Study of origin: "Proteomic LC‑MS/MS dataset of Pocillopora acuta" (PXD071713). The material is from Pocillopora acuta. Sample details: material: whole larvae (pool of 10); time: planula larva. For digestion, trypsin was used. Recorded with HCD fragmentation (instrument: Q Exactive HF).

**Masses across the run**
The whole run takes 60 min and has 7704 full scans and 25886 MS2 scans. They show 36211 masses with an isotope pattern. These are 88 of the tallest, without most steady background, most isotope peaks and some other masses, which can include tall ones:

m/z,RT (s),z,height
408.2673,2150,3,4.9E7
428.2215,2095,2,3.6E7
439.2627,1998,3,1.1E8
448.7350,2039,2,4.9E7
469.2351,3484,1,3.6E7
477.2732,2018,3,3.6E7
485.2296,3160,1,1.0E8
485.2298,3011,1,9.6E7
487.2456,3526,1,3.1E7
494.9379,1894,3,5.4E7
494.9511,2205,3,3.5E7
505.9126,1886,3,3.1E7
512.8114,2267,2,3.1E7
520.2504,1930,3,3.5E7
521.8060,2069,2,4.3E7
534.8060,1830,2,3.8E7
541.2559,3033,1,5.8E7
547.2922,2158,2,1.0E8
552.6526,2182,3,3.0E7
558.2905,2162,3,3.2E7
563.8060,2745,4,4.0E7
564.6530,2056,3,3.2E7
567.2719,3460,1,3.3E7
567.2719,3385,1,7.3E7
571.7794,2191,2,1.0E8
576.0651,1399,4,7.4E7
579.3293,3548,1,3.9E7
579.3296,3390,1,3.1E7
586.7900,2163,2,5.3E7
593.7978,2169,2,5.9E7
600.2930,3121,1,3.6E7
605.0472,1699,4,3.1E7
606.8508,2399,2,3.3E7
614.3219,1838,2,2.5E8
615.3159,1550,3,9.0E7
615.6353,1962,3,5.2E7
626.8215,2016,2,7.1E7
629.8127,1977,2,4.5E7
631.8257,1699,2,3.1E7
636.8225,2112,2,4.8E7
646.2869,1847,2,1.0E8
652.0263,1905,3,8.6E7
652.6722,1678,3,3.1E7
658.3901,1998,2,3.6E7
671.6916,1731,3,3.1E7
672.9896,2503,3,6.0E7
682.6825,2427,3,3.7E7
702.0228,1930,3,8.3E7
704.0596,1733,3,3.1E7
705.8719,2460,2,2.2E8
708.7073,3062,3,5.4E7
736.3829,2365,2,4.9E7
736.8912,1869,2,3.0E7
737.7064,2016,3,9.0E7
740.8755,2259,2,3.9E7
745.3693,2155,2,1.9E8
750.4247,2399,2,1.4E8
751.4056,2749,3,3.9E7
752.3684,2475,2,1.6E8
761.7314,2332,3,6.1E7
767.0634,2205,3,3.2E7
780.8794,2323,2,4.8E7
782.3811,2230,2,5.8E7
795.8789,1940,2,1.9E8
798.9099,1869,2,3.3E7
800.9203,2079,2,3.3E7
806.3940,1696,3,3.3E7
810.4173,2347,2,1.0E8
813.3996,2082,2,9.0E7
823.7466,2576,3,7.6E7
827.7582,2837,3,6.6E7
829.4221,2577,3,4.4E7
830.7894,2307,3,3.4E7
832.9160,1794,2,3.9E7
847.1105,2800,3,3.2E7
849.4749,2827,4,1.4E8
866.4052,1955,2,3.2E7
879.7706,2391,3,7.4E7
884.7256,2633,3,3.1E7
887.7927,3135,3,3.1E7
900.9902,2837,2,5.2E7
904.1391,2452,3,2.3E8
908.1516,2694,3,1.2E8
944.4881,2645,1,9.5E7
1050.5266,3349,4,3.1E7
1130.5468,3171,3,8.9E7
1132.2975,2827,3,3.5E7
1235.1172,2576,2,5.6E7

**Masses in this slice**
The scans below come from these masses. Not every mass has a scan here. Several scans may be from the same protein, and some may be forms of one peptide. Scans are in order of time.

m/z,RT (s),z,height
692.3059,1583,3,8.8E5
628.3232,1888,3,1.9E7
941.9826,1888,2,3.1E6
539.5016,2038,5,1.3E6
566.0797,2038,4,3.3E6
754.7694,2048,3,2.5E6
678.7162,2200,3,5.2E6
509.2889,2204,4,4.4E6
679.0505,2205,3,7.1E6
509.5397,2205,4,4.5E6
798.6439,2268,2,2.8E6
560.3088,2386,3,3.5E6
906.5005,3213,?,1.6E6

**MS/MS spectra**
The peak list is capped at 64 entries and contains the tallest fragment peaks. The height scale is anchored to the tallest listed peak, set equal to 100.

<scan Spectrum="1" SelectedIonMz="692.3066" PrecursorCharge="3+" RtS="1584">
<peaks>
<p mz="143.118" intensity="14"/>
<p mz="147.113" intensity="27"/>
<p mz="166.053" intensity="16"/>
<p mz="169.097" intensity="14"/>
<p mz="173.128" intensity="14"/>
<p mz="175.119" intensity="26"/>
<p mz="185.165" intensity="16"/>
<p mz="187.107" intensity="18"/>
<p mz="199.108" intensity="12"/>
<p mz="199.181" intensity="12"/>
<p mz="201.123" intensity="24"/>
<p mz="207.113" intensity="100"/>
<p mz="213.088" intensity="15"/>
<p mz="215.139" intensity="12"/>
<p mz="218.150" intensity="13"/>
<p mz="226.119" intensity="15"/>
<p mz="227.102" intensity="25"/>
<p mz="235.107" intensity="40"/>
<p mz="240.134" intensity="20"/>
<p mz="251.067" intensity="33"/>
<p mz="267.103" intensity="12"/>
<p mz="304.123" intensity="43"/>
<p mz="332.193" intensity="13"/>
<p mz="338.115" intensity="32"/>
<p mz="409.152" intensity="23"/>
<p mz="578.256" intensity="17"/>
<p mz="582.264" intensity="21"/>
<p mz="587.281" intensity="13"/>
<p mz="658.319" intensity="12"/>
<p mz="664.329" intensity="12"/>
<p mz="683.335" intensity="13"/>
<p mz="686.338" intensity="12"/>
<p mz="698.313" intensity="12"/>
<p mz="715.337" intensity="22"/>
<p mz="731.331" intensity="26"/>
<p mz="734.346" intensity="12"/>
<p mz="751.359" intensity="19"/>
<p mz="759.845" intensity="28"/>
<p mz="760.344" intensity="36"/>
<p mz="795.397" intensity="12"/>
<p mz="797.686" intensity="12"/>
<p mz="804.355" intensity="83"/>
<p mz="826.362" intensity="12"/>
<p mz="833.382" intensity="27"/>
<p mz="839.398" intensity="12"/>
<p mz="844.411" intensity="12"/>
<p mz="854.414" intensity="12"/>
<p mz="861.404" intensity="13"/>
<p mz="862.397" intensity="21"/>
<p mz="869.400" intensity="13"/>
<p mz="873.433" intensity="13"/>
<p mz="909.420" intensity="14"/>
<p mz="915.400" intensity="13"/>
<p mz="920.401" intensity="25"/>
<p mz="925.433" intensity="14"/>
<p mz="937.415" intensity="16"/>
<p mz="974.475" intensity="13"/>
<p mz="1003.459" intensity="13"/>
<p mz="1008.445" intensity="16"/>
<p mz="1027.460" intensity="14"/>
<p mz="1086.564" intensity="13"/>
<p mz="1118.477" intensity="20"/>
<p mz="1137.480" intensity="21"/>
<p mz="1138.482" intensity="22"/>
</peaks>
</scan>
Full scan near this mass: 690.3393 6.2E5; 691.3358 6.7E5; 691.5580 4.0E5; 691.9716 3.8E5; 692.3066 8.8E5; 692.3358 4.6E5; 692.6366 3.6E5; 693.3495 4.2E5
Fragment matches:
y1+ +K 147.113
y2+ +A 218.150
y3+ +N 332.193
y5+ +MD 578.256
y7+ +PE 804.355
y9+ +AQ 1003.459
y10+ +D 1118.477
y14++ 731.331
y15++ +G 759.845
y16++ +F 833.382
y18++ +CA 920.401
b2+ +SF 235.107
b3+ +C 338.115
b4+ +A 409.152
y2-NH3+ 201.123
y8-NH3+ 915.400
a2+ 207.113
internal PE-CO 199.108
internal QP 226.119
internal PE 227.102
y15++ 13C 760.344
Best candidate: SFCAFGAGSKDAQPEMDNAK isolated at M+1 [probable]
From: Tubulin polymerization-promoting protein family member 3 (pdam_00015418, A0A3M6TDR5, Pocillopora damicornis)

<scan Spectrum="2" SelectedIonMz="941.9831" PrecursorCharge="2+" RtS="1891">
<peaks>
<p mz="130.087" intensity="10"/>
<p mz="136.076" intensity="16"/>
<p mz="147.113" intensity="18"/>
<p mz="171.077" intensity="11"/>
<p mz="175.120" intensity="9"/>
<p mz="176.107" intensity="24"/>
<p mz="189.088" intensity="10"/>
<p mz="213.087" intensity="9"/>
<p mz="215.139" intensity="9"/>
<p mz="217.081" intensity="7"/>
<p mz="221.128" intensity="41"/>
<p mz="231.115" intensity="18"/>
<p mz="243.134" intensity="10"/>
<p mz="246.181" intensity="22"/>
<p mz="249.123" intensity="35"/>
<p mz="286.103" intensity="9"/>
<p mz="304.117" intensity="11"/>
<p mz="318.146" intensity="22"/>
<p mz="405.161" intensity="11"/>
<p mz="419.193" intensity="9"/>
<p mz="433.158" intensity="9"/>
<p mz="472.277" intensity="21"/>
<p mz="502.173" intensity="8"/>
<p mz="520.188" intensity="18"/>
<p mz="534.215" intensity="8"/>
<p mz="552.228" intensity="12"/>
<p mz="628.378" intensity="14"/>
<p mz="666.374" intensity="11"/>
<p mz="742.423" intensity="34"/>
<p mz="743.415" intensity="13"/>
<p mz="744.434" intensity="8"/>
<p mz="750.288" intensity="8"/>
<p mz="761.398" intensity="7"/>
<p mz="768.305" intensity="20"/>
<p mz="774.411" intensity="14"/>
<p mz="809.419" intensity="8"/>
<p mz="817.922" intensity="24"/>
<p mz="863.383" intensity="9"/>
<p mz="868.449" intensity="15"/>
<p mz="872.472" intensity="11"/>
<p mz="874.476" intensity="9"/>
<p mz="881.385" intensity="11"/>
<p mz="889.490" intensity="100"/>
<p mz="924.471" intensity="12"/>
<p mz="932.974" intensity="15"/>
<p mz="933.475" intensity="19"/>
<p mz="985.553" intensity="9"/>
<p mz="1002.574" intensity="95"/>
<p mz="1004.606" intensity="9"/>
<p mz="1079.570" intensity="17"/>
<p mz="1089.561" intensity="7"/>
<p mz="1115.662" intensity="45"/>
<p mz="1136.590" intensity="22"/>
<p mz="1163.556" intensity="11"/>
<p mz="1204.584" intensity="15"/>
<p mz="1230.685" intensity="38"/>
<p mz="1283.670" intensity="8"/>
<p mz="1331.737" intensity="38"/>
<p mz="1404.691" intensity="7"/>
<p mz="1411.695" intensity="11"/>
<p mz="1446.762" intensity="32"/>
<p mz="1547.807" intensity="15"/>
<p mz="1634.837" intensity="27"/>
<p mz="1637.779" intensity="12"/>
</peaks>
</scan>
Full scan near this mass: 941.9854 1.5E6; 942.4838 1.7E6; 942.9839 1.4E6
Fragment matches:
y1+ +K 147.113
y2+ +V 246.181
y4+ +PE 472.277
y5+ +R 628.378
y6+ +N 742.423
y7+ +F 889.490
y8+ +I 1002.574
y9+ +I 1115.662
y10+ +D 1230.685
y11+ +T 1331.737
y11++ 666.374
y12+ +D 1446.762
y13+ +T 1547.807
y13++ 774.411
y14+ +S 1634.837
y14++ 817.922
y15++ +T 868.449
b2+ +FT 249.123
b5+ +STD 552.228
b7+ +TD 768.305
b8+ +I 881.385
b12+ 1411.695
b14+ +PE 1637.779
y1-NH3+ 130.087
y7-NH3+ 872.472
y8-NH3+ 985.553
y14-NH3++ 809.419
b2-H2O+ 231.115
b3-H2O+ 318.146
b4-H2O+ 419.193
b5-H2O+ 534.215
b7-H2O+ 750.288
b8-H2O+ 863.383
a2+ 221.128
precursor-H2O++ 932.974
precursor-NH3++ 933.475
internal TS-H2O 171.077
internal TS 189.088
internal TD 217.081
internal TSTD 405.161
internal TDTD 433.158
Best candidate: FTSTDTDIIFNRPEVK [confident]
From: Tubulin polymerization-promoting protein family member 3 (pdam_00015418, A0A3M6TDR5, Pocillopora damicornis)

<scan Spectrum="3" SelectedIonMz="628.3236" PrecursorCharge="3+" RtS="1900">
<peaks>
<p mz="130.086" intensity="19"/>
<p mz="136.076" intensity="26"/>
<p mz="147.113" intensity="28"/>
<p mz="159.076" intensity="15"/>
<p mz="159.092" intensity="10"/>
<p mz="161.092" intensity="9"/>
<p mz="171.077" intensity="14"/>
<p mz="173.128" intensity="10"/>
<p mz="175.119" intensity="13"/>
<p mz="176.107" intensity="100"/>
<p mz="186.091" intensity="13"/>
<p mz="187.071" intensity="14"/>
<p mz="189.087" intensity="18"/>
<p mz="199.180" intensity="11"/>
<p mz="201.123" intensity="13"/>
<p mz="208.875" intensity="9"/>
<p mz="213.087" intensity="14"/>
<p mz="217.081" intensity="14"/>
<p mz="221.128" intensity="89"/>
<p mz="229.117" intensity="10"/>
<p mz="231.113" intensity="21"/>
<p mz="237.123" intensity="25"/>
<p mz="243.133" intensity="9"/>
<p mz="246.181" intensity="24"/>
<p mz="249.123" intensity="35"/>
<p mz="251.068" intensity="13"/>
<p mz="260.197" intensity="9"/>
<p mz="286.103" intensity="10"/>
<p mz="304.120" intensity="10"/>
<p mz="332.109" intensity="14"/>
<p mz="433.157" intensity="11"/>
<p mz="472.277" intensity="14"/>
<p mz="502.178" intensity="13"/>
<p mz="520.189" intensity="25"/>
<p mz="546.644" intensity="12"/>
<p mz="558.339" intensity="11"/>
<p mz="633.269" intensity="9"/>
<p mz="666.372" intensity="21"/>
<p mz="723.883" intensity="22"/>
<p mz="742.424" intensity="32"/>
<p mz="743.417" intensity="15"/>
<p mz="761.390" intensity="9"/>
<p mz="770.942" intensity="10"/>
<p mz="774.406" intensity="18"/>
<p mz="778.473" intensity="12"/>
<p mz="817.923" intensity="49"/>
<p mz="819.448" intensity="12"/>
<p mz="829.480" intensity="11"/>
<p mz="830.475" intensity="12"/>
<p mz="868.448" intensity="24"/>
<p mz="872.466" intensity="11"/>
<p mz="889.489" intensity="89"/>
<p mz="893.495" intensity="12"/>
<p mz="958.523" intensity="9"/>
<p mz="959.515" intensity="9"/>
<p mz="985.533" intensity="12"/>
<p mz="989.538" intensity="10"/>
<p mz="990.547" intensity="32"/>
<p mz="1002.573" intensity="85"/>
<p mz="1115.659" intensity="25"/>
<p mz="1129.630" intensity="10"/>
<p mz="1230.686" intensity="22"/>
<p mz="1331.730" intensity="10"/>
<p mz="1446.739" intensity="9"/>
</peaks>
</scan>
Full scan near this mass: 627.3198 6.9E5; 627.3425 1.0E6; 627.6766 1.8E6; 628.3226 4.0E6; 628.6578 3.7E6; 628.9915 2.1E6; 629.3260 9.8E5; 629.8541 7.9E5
The same neutral mass as scan 2, at another charge and at about the same time. The peaks in common include scan 2's y8+, y9+, y10+, y11+, y11++, y13++, y14++ and y15++.
Fragment matches:
y1+ +K 147.113
y2+ +V 246.181
y4+ +PE 472.277
y6+ +NR 742.424
y7+ +F 889.489
y8+ +I 1002.573
y9+ +I 1115.659
y10+ +D 1230.686
y11+ +T 1331.730
y11++ 666.372
y12++ +D 723.883
y13++ +T 774.406
y14++ +S 817.923
y15++ +T 868.448
b2+ +FT 249.123
y1-NH3+ 130.086
y7-NH3+ 872.466
b2-H2O+ 231.113
a2+ 221.128
internal TS-CO 161.092
internal TS-H2O 171.077
internal TS 189.087
internal DI-CO 201.123
internal TD 217.081
internal DI 229.117
internal DTD 332.109
internal TDTD 433.157
Best candidate: FTSTDTDIIFNRPEVK [confident]
From: Tubulin polymerization-promoting protein family member 3 (pdam_00015418, A0A3M6TDR5, Pocillopora damicornis)

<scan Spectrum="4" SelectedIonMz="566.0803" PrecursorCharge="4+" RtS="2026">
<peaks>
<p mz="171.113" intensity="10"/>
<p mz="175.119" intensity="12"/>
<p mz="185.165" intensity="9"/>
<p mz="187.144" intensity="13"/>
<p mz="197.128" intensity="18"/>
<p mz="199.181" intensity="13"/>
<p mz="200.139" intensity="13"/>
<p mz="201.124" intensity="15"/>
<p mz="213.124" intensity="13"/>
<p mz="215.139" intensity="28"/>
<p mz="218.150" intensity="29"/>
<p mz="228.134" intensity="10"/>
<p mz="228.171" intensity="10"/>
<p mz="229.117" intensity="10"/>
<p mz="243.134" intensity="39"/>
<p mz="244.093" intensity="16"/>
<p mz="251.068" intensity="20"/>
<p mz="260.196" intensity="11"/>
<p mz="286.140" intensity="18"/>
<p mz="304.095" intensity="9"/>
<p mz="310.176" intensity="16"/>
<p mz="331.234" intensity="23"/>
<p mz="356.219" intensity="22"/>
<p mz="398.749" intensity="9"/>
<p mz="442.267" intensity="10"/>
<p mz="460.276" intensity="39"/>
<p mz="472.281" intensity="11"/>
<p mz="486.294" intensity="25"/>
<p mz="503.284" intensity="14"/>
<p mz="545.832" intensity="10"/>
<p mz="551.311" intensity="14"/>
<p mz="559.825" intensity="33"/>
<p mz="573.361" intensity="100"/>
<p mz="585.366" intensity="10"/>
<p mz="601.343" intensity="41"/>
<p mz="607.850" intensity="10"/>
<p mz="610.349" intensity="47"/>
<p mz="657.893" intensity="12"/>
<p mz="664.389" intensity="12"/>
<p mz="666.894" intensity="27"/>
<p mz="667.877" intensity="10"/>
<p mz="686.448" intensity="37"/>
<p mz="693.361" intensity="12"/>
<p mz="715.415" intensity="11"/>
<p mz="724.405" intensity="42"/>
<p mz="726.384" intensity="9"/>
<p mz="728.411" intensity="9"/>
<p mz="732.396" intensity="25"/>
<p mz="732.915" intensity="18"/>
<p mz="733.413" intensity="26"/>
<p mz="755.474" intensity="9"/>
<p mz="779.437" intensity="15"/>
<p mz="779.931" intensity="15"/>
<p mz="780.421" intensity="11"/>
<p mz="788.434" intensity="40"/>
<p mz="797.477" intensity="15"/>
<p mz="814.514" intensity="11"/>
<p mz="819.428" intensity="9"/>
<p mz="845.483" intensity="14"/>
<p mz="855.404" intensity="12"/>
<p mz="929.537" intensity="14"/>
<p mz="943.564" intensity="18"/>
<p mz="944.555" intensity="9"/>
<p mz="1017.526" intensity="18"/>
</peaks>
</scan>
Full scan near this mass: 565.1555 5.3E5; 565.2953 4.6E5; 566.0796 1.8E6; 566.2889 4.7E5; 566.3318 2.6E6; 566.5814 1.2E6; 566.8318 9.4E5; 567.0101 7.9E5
Fragment matches:
y2+ +AK 218.150
y3+ +I 331.234
y4+ +E 460.276
y5+ +I 573.361
y6+ +I 686.448
y8+ +DQ 929.537
b2+ +VK 228.171
b9++ 503.284
b10++ +L 559.825
b11++ +T 610.349
b12++ +L 666.894
b13++ +D 724.405
b14++ +Q 788.434
b16+++ +II 601.343
y2-H2O+ 200.139
y2-NH3+ 201.124
y4-H2O+ 442.267
y7-NH3+ 797.477
y7-H2O++ 398.749
b10-NH3++ 551.311
b12-H2O++ 657.893
b14-H2O++ 779.437
internal LT-CO 187.144
internal LT-H2O 197.128
internal LT 215.139
internal NI 228.134
internal LD 229.117
internal IE 243.134
internal DQ 244.093
internal IIE 356.219
Best candidate: VKNIKHNGNLTLDQIIEIAK [confident]
From: Large ribosomal subunit protein uL11 (pdam_00007957, A0A3M6UF07, Pocillopora damicornis)

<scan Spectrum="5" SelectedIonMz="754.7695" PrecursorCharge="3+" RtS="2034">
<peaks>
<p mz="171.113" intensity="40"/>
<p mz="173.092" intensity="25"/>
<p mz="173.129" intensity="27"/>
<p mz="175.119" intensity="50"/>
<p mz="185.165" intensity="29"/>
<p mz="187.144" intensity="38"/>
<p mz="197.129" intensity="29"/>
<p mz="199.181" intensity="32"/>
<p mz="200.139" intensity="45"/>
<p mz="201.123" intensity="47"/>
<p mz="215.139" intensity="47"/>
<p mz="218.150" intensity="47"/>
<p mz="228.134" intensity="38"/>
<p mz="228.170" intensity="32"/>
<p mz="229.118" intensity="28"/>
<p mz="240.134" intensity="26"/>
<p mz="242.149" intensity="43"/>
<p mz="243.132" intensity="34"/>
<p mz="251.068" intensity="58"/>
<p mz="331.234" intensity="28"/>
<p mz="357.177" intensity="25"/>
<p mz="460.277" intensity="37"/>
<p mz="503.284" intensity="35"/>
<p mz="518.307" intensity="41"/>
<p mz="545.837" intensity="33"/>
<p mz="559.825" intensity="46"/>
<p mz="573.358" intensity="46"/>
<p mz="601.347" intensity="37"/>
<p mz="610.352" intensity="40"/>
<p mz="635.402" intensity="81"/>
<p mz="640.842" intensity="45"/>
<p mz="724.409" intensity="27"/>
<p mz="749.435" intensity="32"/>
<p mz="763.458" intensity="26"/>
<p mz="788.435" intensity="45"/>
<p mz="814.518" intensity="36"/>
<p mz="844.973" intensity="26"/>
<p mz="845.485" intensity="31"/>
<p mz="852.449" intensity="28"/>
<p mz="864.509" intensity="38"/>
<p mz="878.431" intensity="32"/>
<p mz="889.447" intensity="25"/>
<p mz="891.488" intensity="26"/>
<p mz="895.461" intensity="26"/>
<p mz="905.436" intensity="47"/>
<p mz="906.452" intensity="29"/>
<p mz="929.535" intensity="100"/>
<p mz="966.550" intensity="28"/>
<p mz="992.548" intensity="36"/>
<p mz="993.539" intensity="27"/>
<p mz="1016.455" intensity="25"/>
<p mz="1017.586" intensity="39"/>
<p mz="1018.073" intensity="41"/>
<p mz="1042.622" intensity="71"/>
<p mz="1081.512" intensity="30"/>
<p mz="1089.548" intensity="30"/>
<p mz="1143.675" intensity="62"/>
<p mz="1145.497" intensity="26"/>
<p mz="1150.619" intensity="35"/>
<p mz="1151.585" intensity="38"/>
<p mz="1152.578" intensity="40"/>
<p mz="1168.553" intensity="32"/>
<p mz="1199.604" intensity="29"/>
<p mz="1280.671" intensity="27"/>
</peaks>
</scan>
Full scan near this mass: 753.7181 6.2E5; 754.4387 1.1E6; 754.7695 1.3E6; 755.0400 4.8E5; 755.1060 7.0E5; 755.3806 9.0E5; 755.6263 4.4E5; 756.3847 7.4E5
Fragment matches:
y2+ +AK 218.150
y3+ +I 331.234
y4+ +E 460.277
y5+ +I 573.358
y7+ +QI 814.518
y8+ +D 929.535
y9+ +L 1042.622
y10+ +T 1143.675
y18++ 1017.586
b2+ +VK 228.170
b9++ 503.284
b10++ +L 559.825
b11++ +T 610.352
b13++ +LD 724.409
b14++ +Q 788.435
b15++ +I 844.973
y2-H2O+ 200.139
y2-NH3+ 201.123
b11-H2O++ 601.347
internal LDQ 357.177
Best candidate: VKNIKHNGNLTLDQIIEIAK isolated at M+1 [confident]
From: Large ribosomal subunit protein uL11 (pdam_00007957, A0A3M6UF07, Pocillopora damicornis)

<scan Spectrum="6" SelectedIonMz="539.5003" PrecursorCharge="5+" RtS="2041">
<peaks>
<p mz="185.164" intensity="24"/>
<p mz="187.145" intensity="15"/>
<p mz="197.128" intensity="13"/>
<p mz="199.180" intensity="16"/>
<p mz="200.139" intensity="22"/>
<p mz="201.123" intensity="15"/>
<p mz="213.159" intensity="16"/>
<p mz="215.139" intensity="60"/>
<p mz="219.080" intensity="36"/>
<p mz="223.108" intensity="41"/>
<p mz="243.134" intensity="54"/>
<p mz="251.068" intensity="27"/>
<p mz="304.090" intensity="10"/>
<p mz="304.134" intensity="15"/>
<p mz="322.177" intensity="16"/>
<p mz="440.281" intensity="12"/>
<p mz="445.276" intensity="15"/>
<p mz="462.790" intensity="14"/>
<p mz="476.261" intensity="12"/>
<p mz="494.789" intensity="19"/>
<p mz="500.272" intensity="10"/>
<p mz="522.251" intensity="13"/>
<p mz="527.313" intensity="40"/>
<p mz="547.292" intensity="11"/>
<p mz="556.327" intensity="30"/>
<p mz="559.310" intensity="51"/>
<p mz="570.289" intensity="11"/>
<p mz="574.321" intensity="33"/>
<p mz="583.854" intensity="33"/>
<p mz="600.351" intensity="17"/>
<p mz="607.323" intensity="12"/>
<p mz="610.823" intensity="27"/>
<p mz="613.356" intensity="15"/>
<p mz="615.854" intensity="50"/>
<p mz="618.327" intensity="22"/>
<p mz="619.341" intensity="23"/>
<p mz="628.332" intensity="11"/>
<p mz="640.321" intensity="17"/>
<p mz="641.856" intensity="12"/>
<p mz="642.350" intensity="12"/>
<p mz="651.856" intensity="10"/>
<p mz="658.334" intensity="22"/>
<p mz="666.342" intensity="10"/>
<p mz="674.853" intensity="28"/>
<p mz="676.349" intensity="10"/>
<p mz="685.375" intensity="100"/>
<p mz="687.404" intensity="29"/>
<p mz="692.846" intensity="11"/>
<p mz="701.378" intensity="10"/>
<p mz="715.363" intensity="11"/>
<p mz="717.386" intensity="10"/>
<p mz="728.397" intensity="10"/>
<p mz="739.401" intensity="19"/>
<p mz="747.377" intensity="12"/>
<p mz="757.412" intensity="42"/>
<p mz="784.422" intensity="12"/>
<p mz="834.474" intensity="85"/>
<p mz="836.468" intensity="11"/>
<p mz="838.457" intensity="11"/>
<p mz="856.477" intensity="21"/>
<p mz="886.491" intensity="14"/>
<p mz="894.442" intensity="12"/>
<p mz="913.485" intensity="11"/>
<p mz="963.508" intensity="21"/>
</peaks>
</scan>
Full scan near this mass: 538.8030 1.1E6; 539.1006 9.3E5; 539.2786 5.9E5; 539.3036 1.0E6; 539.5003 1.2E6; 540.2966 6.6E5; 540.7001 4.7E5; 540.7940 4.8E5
Fragment matches:
y5+ 676.349
y8++ +IAK 494.789
y9++ +E 559.310
y10++ +I 615.854
b11++ 610.823
b12++ +Q 674.853
y8-CH4SO++ 462.790
y9-CH4SO++ 527.313
y10-CH4SO++ 583.854
b4-NH3+ 476.261
b12-NH3++ 666.342
a2+ 200.139
Best candidate: NIKHNGNLTLDQIIEIAKTM[Oxidation]RPR isolated at M+2 [probable]
From: Large ribosomal subunit protein uL11 (pdam_00007957, A0A3M6UF07, Pocillopora damicornis)

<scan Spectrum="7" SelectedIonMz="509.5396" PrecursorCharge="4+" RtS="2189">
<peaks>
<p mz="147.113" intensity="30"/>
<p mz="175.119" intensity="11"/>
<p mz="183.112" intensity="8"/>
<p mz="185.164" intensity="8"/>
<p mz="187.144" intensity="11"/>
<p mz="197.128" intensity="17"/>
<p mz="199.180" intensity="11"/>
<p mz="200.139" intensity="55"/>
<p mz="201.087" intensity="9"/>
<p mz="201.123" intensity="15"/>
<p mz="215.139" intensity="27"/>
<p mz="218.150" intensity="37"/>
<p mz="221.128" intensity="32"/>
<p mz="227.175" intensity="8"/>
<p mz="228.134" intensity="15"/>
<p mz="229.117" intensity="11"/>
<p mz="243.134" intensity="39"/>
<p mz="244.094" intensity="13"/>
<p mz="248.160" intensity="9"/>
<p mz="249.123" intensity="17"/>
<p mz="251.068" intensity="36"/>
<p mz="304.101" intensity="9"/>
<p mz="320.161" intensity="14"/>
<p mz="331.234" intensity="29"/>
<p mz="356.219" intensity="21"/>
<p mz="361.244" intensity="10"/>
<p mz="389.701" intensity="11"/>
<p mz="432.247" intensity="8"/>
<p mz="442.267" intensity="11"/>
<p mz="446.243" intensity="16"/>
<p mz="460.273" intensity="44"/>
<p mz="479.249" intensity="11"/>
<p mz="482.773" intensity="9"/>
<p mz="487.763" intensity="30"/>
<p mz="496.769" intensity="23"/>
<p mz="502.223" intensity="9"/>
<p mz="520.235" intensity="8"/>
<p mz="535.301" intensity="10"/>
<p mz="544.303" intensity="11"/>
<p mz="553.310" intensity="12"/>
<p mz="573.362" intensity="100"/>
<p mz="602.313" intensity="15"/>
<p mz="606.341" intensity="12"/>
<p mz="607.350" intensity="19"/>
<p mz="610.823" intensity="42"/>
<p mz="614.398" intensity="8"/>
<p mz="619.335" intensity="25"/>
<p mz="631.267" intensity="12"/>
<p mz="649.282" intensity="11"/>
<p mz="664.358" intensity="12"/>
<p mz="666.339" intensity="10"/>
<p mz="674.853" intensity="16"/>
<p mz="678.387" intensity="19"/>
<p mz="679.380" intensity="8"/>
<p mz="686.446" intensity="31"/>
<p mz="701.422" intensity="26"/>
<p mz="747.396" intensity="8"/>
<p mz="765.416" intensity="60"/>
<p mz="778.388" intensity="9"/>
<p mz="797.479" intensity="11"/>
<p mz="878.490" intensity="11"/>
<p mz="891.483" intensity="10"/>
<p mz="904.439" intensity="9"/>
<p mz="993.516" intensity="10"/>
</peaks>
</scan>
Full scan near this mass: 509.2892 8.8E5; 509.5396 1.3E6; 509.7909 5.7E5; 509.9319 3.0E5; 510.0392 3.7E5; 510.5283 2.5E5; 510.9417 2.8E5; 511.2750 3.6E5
Fragment matches:
y1+ +K 147.113
y2+ +A 218.150
y3+ +I 331.234
y4+ +E 460.273
y5+ +I 573.362
y6+ +I 686.446
b2+ +NI 228.134
b6+ 664.358
b7+ +N 778.388
b7++ 389.701
b8+ +L 891.483
b8++ 446.243
b9++ +T 496.769
b10++ +L 553.310
b11++ +D 610.823
b12++ +Q 674.853
b16+++ 606.341
y2-NH3+ 201.123
y4-H2O+ 442.267
y7-NH3+ 797.479
b9-H2O++ 487.763
b10-H2O++ 544.303
b11-NH3++ 602.313
b12-NH3++ 666.339
a2+ 200.139
internal LT-CO 187.144
internal LT-H2O 197.128
internal II-CO 199.180
internal LT 215.139
internal II 227.175
internal LD 229.117
internal IE 243.134
internal DQ 244.094
internal IIE 356.219
Best candidate: NIKHNGNLTLDQIIEIAK isolated at M+1 [confident]
From: Large ribosomal subunit protein uL11 (pdam_00007957, A0A3M6UF07, Pocillopora damicornis)

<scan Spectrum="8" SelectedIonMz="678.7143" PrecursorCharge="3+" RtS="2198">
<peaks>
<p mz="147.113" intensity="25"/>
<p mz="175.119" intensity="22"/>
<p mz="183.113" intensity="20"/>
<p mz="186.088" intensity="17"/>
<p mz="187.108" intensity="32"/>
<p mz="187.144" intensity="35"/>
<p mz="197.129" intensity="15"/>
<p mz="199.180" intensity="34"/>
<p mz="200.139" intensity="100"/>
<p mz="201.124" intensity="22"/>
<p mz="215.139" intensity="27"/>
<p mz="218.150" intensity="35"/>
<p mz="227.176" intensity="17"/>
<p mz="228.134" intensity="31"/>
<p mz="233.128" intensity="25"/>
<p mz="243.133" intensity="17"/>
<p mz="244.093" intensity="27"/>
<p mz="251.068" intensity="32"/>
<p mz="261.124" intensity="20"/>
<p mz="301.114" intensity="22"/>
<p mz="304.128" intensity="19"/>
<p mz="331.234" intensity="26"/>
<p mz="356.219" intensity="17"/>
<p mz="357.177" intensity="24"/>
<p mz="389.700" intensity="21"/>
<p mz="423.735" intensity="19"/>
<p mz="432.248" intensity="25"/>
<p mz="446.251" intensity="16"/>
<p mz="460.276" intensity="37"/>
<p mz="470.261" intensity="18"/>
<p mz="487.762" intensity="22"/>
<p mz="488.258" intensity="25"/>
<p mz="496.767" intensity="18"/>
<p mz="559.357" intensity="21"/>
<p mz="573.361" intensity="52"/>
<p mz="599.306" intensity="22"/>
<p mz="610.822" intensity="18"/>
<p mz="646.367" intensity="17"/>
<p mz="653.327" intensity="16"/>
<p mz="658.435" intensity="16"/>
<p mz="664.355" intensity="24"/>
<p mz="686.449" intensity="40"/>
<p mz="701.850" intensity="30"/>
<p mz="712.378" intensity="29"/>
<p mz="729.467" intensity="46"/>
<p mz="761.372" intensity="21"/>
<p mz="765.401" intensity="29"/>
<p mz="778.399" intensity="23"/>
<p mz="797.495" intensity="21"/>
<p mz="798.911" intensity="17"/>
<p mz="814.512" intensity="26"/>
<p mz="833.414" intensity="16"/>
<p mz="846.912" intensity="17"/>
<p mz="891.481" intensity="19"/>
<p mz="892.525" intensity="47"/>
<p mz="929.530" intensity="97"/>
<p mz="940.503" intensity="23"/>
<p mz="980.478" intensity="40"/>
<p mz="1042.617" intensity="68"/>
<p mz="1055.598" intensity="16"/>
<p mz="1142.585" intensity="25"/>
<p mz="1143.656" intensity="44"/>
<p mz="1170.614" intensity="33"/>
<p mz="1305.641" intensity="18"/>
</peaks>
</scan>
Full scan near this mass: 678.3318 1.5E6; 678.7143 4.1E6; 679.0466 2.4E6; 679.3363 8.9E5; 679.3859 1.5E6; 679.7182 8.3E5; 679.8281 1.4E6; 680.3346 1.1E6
Compared with scan 4, the neutral mass is about 227.17 Da lighter. The peaks in common include that scan's y2+, y3+, y4+, y5+, y6+ and y8+. Shifted by that mass, divided by the ion's charge: that scan's b9++ to 389.700 (b7++ here), b10++ to 446.251 (b8++ here), b11++ to 496.767 (b9++ here), b13++ to 610.822 (b11++ here).
Fragment matches:
y1+ +K 147.113
y2+ +A 218.150
y3+ +I 331.234
y4+ +E 460.276
y5+ +I 573.361
y6+ +I 686.449
y7+ +Q 814.512
y8+ +D 929.530
y9+ +L 1042.617
y10+ +T 1143.656
b2+ +NI 228.134
b6+ 664.355
b7+ +N 778.399
b7++ 389.700
b8+ +L 891.481
b8++ 446.251
b9++ +T 496.767
b11++ +LD 610.822
y2-NH3+ 201.124
b7-NH3+ 761.372
b9-H2O++ 487.762
b9-NH3++ 488.258
a2+ 200.139
internal LT-CO 187.144
internal LT-H2O 197.129
internal II-CO 199.180
internal LT 215.139
internal II 227.176
internal IE 243.133
internal DQ 244.093
internal IIE 356.219
internal LDQ 357.177
internal LDQI 470.261
Best candidate: NIKHNGNLTLDQIIEIAK [confident]
From: Large ribosomal subunit protein uL11 (pdam_00007957, A0A3M6UF07, Pocillopora damicornis)

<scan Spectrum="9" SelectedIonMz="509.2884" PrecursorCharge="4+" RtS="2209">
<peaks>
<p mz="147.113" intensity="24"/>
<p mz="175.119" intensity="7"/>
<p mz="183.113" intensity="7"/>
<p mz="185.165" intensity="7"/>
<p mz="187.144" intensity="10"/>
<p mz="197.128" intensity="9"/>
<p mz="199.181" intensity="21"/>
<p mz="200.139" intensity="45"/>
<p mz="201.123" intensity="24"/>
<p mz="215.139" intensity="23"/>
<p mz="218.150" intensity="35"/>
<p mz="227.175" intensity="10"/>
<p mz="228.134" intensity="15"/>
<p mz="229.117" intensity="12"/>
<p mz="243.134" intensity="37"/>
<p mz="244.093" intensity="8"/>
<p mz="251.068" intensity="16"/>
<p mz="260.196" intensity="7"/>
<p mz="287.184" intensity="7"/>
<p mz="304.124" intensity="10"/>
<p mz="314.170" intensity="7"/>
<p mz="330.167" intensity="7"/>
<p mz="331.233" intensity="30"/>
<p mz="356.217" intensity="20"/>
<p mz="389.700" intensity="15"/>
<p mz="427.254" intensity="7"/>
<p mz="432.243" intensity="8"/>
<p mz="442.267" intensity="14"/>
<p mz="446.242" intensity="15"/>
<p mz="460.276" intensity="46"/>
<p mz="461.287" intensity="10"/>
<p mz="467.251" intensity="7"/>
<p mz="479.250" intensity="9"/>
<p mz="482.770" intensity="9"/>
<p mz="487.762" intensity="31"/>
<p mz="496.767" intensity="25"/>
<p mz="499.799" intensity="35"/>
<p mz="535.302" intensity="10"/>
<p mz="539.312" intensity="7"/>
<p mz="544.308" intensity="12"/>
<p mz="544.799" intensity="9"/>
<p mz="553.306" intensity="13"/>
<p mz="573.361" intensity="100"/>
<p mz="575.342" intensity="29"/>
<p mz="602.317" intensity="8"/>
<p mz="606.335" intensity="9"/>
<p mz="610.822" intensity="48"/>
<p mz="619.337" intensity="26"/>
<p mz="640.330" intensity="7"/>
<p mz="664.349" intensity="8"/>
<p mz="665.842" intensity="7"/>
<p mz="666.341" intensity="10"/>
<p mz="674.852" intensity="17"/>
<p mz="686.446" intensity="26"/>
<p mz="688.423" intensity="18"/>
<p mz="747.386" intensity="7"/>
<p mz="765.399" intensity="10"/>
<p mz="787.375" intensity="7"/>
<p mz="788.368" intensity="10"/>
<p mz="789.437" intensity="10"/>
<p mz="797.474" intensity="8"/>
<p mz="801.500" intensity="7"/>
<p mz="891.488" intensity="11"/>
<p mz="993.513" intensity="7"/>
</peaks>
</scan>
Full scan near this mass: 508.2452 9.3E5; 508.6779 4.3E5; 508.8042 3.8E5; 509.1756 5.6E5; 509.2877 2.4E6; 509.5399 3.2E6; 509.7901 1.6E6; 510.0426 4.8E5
The same neutral mass as scan 8, at another charge and at about the same time. Shared peaks include scan 8's b9++, b11++, y1+, y2+, y3+, y4+, y5+ and y6+.
Fragment matches:
y1+ +K 147.113
y2+ +A 218.150
y3+ +I 331.233
y4+ +E 460.276
y5+ +I 573.361
y5++ 287.184
y6+ +I 686.446
b2+ +NI 228.134
b6+ 664.349
b7++ +N 389.700
b8++ +L 446.242
b9++ +T 496.767
b10++ +L 553.306
b11++ +D 610.822
b12++ +Q 674.852
b16+++ 606.335
y2-NH3+ 201.123
y4-H2O+ 442.267
y7-NH3+ 797.474
b9-H2O++ 487.762
b10-H2O++ 544.308
b10-NH3++ 544.799
b12-H2O++ 665.842
b12-NH3++ 666.341
a2+ 200.139
internal LT-CO 187.144
internal LT-H2O 197.128
internal II-CO 199.181
internal LT 215.139
internal II 227.175
internal LD 229.117
internal IE 243.134
internal DQ 244.093
internal EIA 314.170
internal TLD 330.167
internal IIE 356.217
internal IEIA 427.254
Best candidate: NIKHNGNLTLDQIIEIAK [confident]
From: Large ribosomal subunit protein uL11 (pdam_00007957, A0A3M6UF07, Pocillopora damicornis)

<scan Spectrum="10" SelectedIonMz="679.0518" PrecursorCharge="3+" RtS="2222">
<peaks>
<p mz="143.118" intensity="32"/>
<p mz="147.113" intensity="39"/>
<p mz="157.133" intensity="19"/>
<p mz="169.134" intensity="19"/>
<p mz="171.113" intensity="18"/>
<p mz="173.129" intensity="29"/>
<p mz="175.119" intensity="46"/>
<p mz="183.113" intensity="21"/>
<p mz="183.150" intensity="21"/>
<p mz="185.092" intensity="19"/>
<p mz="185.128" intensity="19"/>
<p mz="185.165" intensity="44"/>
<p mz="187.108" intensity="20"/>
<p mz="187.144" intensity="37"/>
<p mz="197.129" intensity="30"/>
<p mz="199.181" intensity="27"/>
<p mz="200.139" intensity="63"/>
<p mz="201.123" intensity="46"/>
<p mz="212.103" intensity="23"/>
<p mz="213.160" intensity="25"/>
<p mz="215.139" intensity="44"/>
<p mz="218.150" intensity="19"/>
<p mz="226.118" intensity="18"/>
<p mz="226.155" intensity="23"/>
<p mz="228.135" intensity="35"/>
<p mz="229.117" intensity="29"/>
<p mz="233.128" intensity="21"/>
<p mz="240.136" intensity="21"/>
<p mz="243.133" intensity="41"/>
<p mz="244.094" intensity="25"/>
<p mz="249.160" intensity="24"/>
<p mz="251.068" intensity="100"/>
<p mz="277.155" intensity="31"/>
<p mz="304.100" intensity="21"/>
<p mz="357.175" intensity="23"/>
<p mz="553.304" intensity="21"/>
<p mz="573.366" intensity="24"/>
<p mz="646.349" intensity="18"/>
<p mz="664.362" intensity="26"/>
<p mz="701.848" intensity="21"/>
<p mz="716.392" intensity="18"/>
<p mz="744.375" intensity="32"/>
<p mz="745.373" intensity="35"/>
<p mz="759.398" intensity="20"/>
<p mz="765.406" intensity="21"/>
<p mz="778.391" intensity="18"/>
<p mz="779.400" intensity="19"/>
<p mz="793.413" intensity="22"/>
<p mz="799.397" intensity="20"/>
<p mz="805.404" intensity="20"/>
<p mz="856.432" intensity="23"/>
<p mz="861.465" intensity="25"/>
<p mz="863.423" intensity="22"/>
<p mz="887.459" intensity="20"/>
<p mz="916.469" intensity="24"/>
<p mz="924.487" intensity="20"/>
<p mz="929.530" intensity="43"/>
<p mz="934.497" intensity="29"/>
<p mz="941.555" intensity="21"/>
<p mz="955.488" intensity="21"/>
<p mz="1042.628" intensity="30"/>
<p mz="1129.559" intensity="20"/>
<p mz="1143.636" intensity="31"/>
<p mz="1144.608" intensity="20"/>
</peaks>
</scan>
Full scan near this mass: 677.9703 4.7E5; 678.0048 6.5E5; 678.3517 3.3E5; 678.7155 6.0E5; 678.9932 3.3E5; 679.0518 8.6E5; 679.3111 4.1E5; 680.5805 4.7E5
Fragment matches:
y1+ +K 147.113
y2+ +A 218.150
y5+ +IEI 573.366
y8+ +DQI 929.530
y9+ +L 1042.628
b2+ +NI 228.135
b6+ 664.362
b7+ +N 778.391
b10++ +LTL 553.304
y2-NH3+ 201.123
b6-H2O+ 646.349
a2+ 200.139
internal LDQ 357.175
b7+ 13C 779.400
Best candidate: NIKHNGNLTLDQIIEIAK isolated at M+1 [likely]
From: Large ribosomal subunit protein uL11 (pdam_00007957, A0A3M6UF07, Pocillopora damicornis), if the peptide is right

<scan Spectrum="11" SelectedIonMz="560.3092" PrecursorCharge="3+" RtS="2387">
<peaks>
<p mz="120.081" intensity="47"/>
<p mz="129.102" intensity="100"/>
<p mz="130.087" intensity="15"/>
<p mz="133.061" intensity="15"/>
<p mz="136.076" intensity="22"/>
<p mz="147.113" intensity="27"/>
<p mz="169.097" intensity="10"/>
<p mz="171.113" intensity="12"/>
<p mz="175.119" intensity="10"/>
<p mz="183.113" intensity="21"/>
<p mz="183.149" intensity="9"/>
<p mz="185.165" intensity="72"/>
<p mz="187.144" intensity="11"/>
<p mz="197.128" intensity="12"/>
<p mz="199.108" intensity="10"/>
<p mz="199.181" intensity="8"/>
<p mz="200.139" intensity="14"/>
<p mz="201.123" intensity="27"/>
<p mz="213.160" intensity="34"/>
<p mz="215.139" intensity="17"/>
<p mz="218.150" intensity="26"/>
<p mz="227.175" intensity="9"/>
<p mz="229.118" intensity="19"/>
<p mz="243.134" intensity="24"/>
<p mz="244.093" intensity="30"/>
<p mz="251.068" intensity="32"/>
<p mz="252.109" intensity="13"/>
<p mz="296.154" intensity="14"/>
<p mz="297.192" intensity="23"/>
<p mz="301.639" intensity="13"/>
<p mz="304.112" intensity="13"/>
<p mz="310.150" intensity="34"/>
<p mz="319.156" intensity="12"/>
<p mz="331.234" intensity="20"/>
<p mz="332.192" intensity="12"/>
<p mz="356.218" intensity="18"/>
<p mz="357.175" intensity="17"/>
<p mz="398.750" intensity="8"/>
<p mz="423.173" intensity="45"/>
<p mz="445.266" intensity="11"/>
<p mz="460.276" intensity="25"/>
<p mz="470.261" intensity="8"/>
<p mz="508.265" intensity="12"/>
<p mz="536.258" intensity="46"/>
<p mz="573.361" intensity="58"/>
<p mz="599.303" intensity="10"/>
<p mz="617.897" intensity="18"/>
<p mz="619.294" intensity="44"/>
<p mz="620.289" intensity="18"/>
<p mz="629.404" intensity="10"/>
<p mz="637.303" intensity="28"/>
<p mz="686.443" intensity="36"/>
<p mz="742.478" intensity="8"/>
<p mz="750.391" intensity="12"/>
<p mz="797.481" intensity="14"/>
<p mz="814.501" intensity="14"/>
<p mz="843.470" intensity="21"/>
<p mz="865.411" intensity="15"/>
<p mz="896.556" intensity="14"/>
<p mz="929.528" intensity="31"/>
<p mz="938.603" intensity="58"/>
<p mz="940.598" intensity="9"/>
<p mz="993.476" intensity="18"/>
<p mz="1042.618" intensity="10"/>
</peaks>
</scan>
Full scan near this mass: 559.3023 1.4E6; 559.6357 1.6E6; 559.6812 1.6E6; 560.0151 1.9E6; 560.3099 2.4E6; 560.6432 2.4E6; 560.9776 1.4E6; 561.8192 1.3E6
Against scan 8, this peptide measures about 355.22 Da lighter. Shared peaks include that scan's y2+, y3+, y4+, y5+, y6+, y7+, y8+ and y9+. Moved by the same mass, divided by the ion's charge: scan 8's b7+ to 423.173 (b4+ here), b8+ to 536.258 (b5+ here), b9++ to 319.156 (b6++ here).
Fragment matches:
y1+ +K 147.113
y2+ +A 218.150
y3+ +I 331.234
y4+ +E 460.276
y5+ +I 573.361
y6+ +I 686.443
y7+ +Q 814.501
y8+ +D 929.528
y9+ +L 1042.618
b2+ +HN 252.109
b4+ +GN 423.173
b5+ +L 536.258
b6+ +T 637.303
b6++ 319.156
b7+ +L 750.391
b8+ +D 865.411
b9+ +Q 993.476
y1-H2O+ 129.102
y1-NH3+ 130.087
y2-H2O+ 200.139
y2-NH3+ 201.123
y7-NH3+ 797.481
y7-H2O++ 398.750
b6-H2O+ 619.294
b6-H2O++ 310.150
a5+ 508.265
internal LT-CO 187.144
internal LT-H2O 197.128
internal II-CO 199.181
internal LT 215.139
internal II 227.175
internal LD 229.118
internal IE 243.134
internal DQ 244.093
internal IIE 356.218
internal LDQ 357.175
internal LDQI 470.261
Best candidate: HNGNLTLDQIIEIAK [confident]
From: Large ribosomal subunit protein uL11 (pdam_00007957, A0A3M6UF07, Pocillopora damicornis)

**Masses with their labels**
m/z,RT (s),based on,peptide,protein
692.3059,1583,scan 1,SFCAFGAGSKDAQPEMDNAK isolated at M+1,Tubulin polymerization-promoting protein family member 3 (A0A3M6TDR5)
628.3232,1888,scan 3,FTSTDTDIIFNRPEVK,Tubulin polymerization-promoting protein family member 3 (A0A3M6TDR5)
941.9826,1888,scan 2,FTSTDTDIIFNRPEVK,Tubulin polymerization-promoting protein family member 3 (A0A3M6TDR5)
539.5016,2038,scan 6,NIKHNGNLTLDQIIEIAKTM[Oxidation]RPR isolated at M+2,Large ribosomal subunit protein uL11 (A0A3M6UF07)
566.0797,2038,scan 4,VKNIKHNGNLTLDQIIEIAK,Large ribosomal subunit protein uL11 (A0A3M6UF07)
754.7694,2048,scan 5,VKNIKHNGNLTLDQIIEIAK isolated at M+1,Large ribosomal subunit protein uL11 (A0A3M6UF07)
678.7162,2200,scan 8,NIKHNGNLTLDQIIEIAK,Large ribosomal subunit protein uL11 (A0A3M6UF07)
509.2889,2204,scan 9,NIKHNGNLTLDQIIEIAK,Large ribosomal subunit protein uL11 (A0A3M6UF07)
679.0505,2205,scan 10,NIKHNGNLTLDQIIEIAK isolated at M+1 (uncertain),"Large ribosomal subunit protein uL11 (A0A3M6UF07), if the peptide is right"
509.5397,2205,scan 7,NIKHNGNLTLDQIIEIAK isolated at M+1,Large ribosomal subunit protein uL11 (A0A3M6UF07)
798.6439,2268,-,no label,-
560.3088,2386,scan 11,HNGNLTLDQIIEIAK,Large ribosomal subunit protein uL11 (A0A3M6UF07)
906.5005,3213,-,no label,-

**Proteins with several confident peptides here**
- Scans 1, 2 and 3: 2 peptides of Tubulin polymerization-promoting protein family member 3 (pdam_00015418, A0A3M6TDR5, Pocillopora damicornis). These scans cover residues 12-31 and 46-61 of its 172 residues.
- Scans 4, 5, 6, 7, 8, 9 and 11: 4 peptides of Large ribosomal subunit protein uL11 (pdam_00007957, A0A3M6UF07, Pocillopora damicornis). These scans cover residues 95-119 of its 208 residues. Scan 10 may belong here too.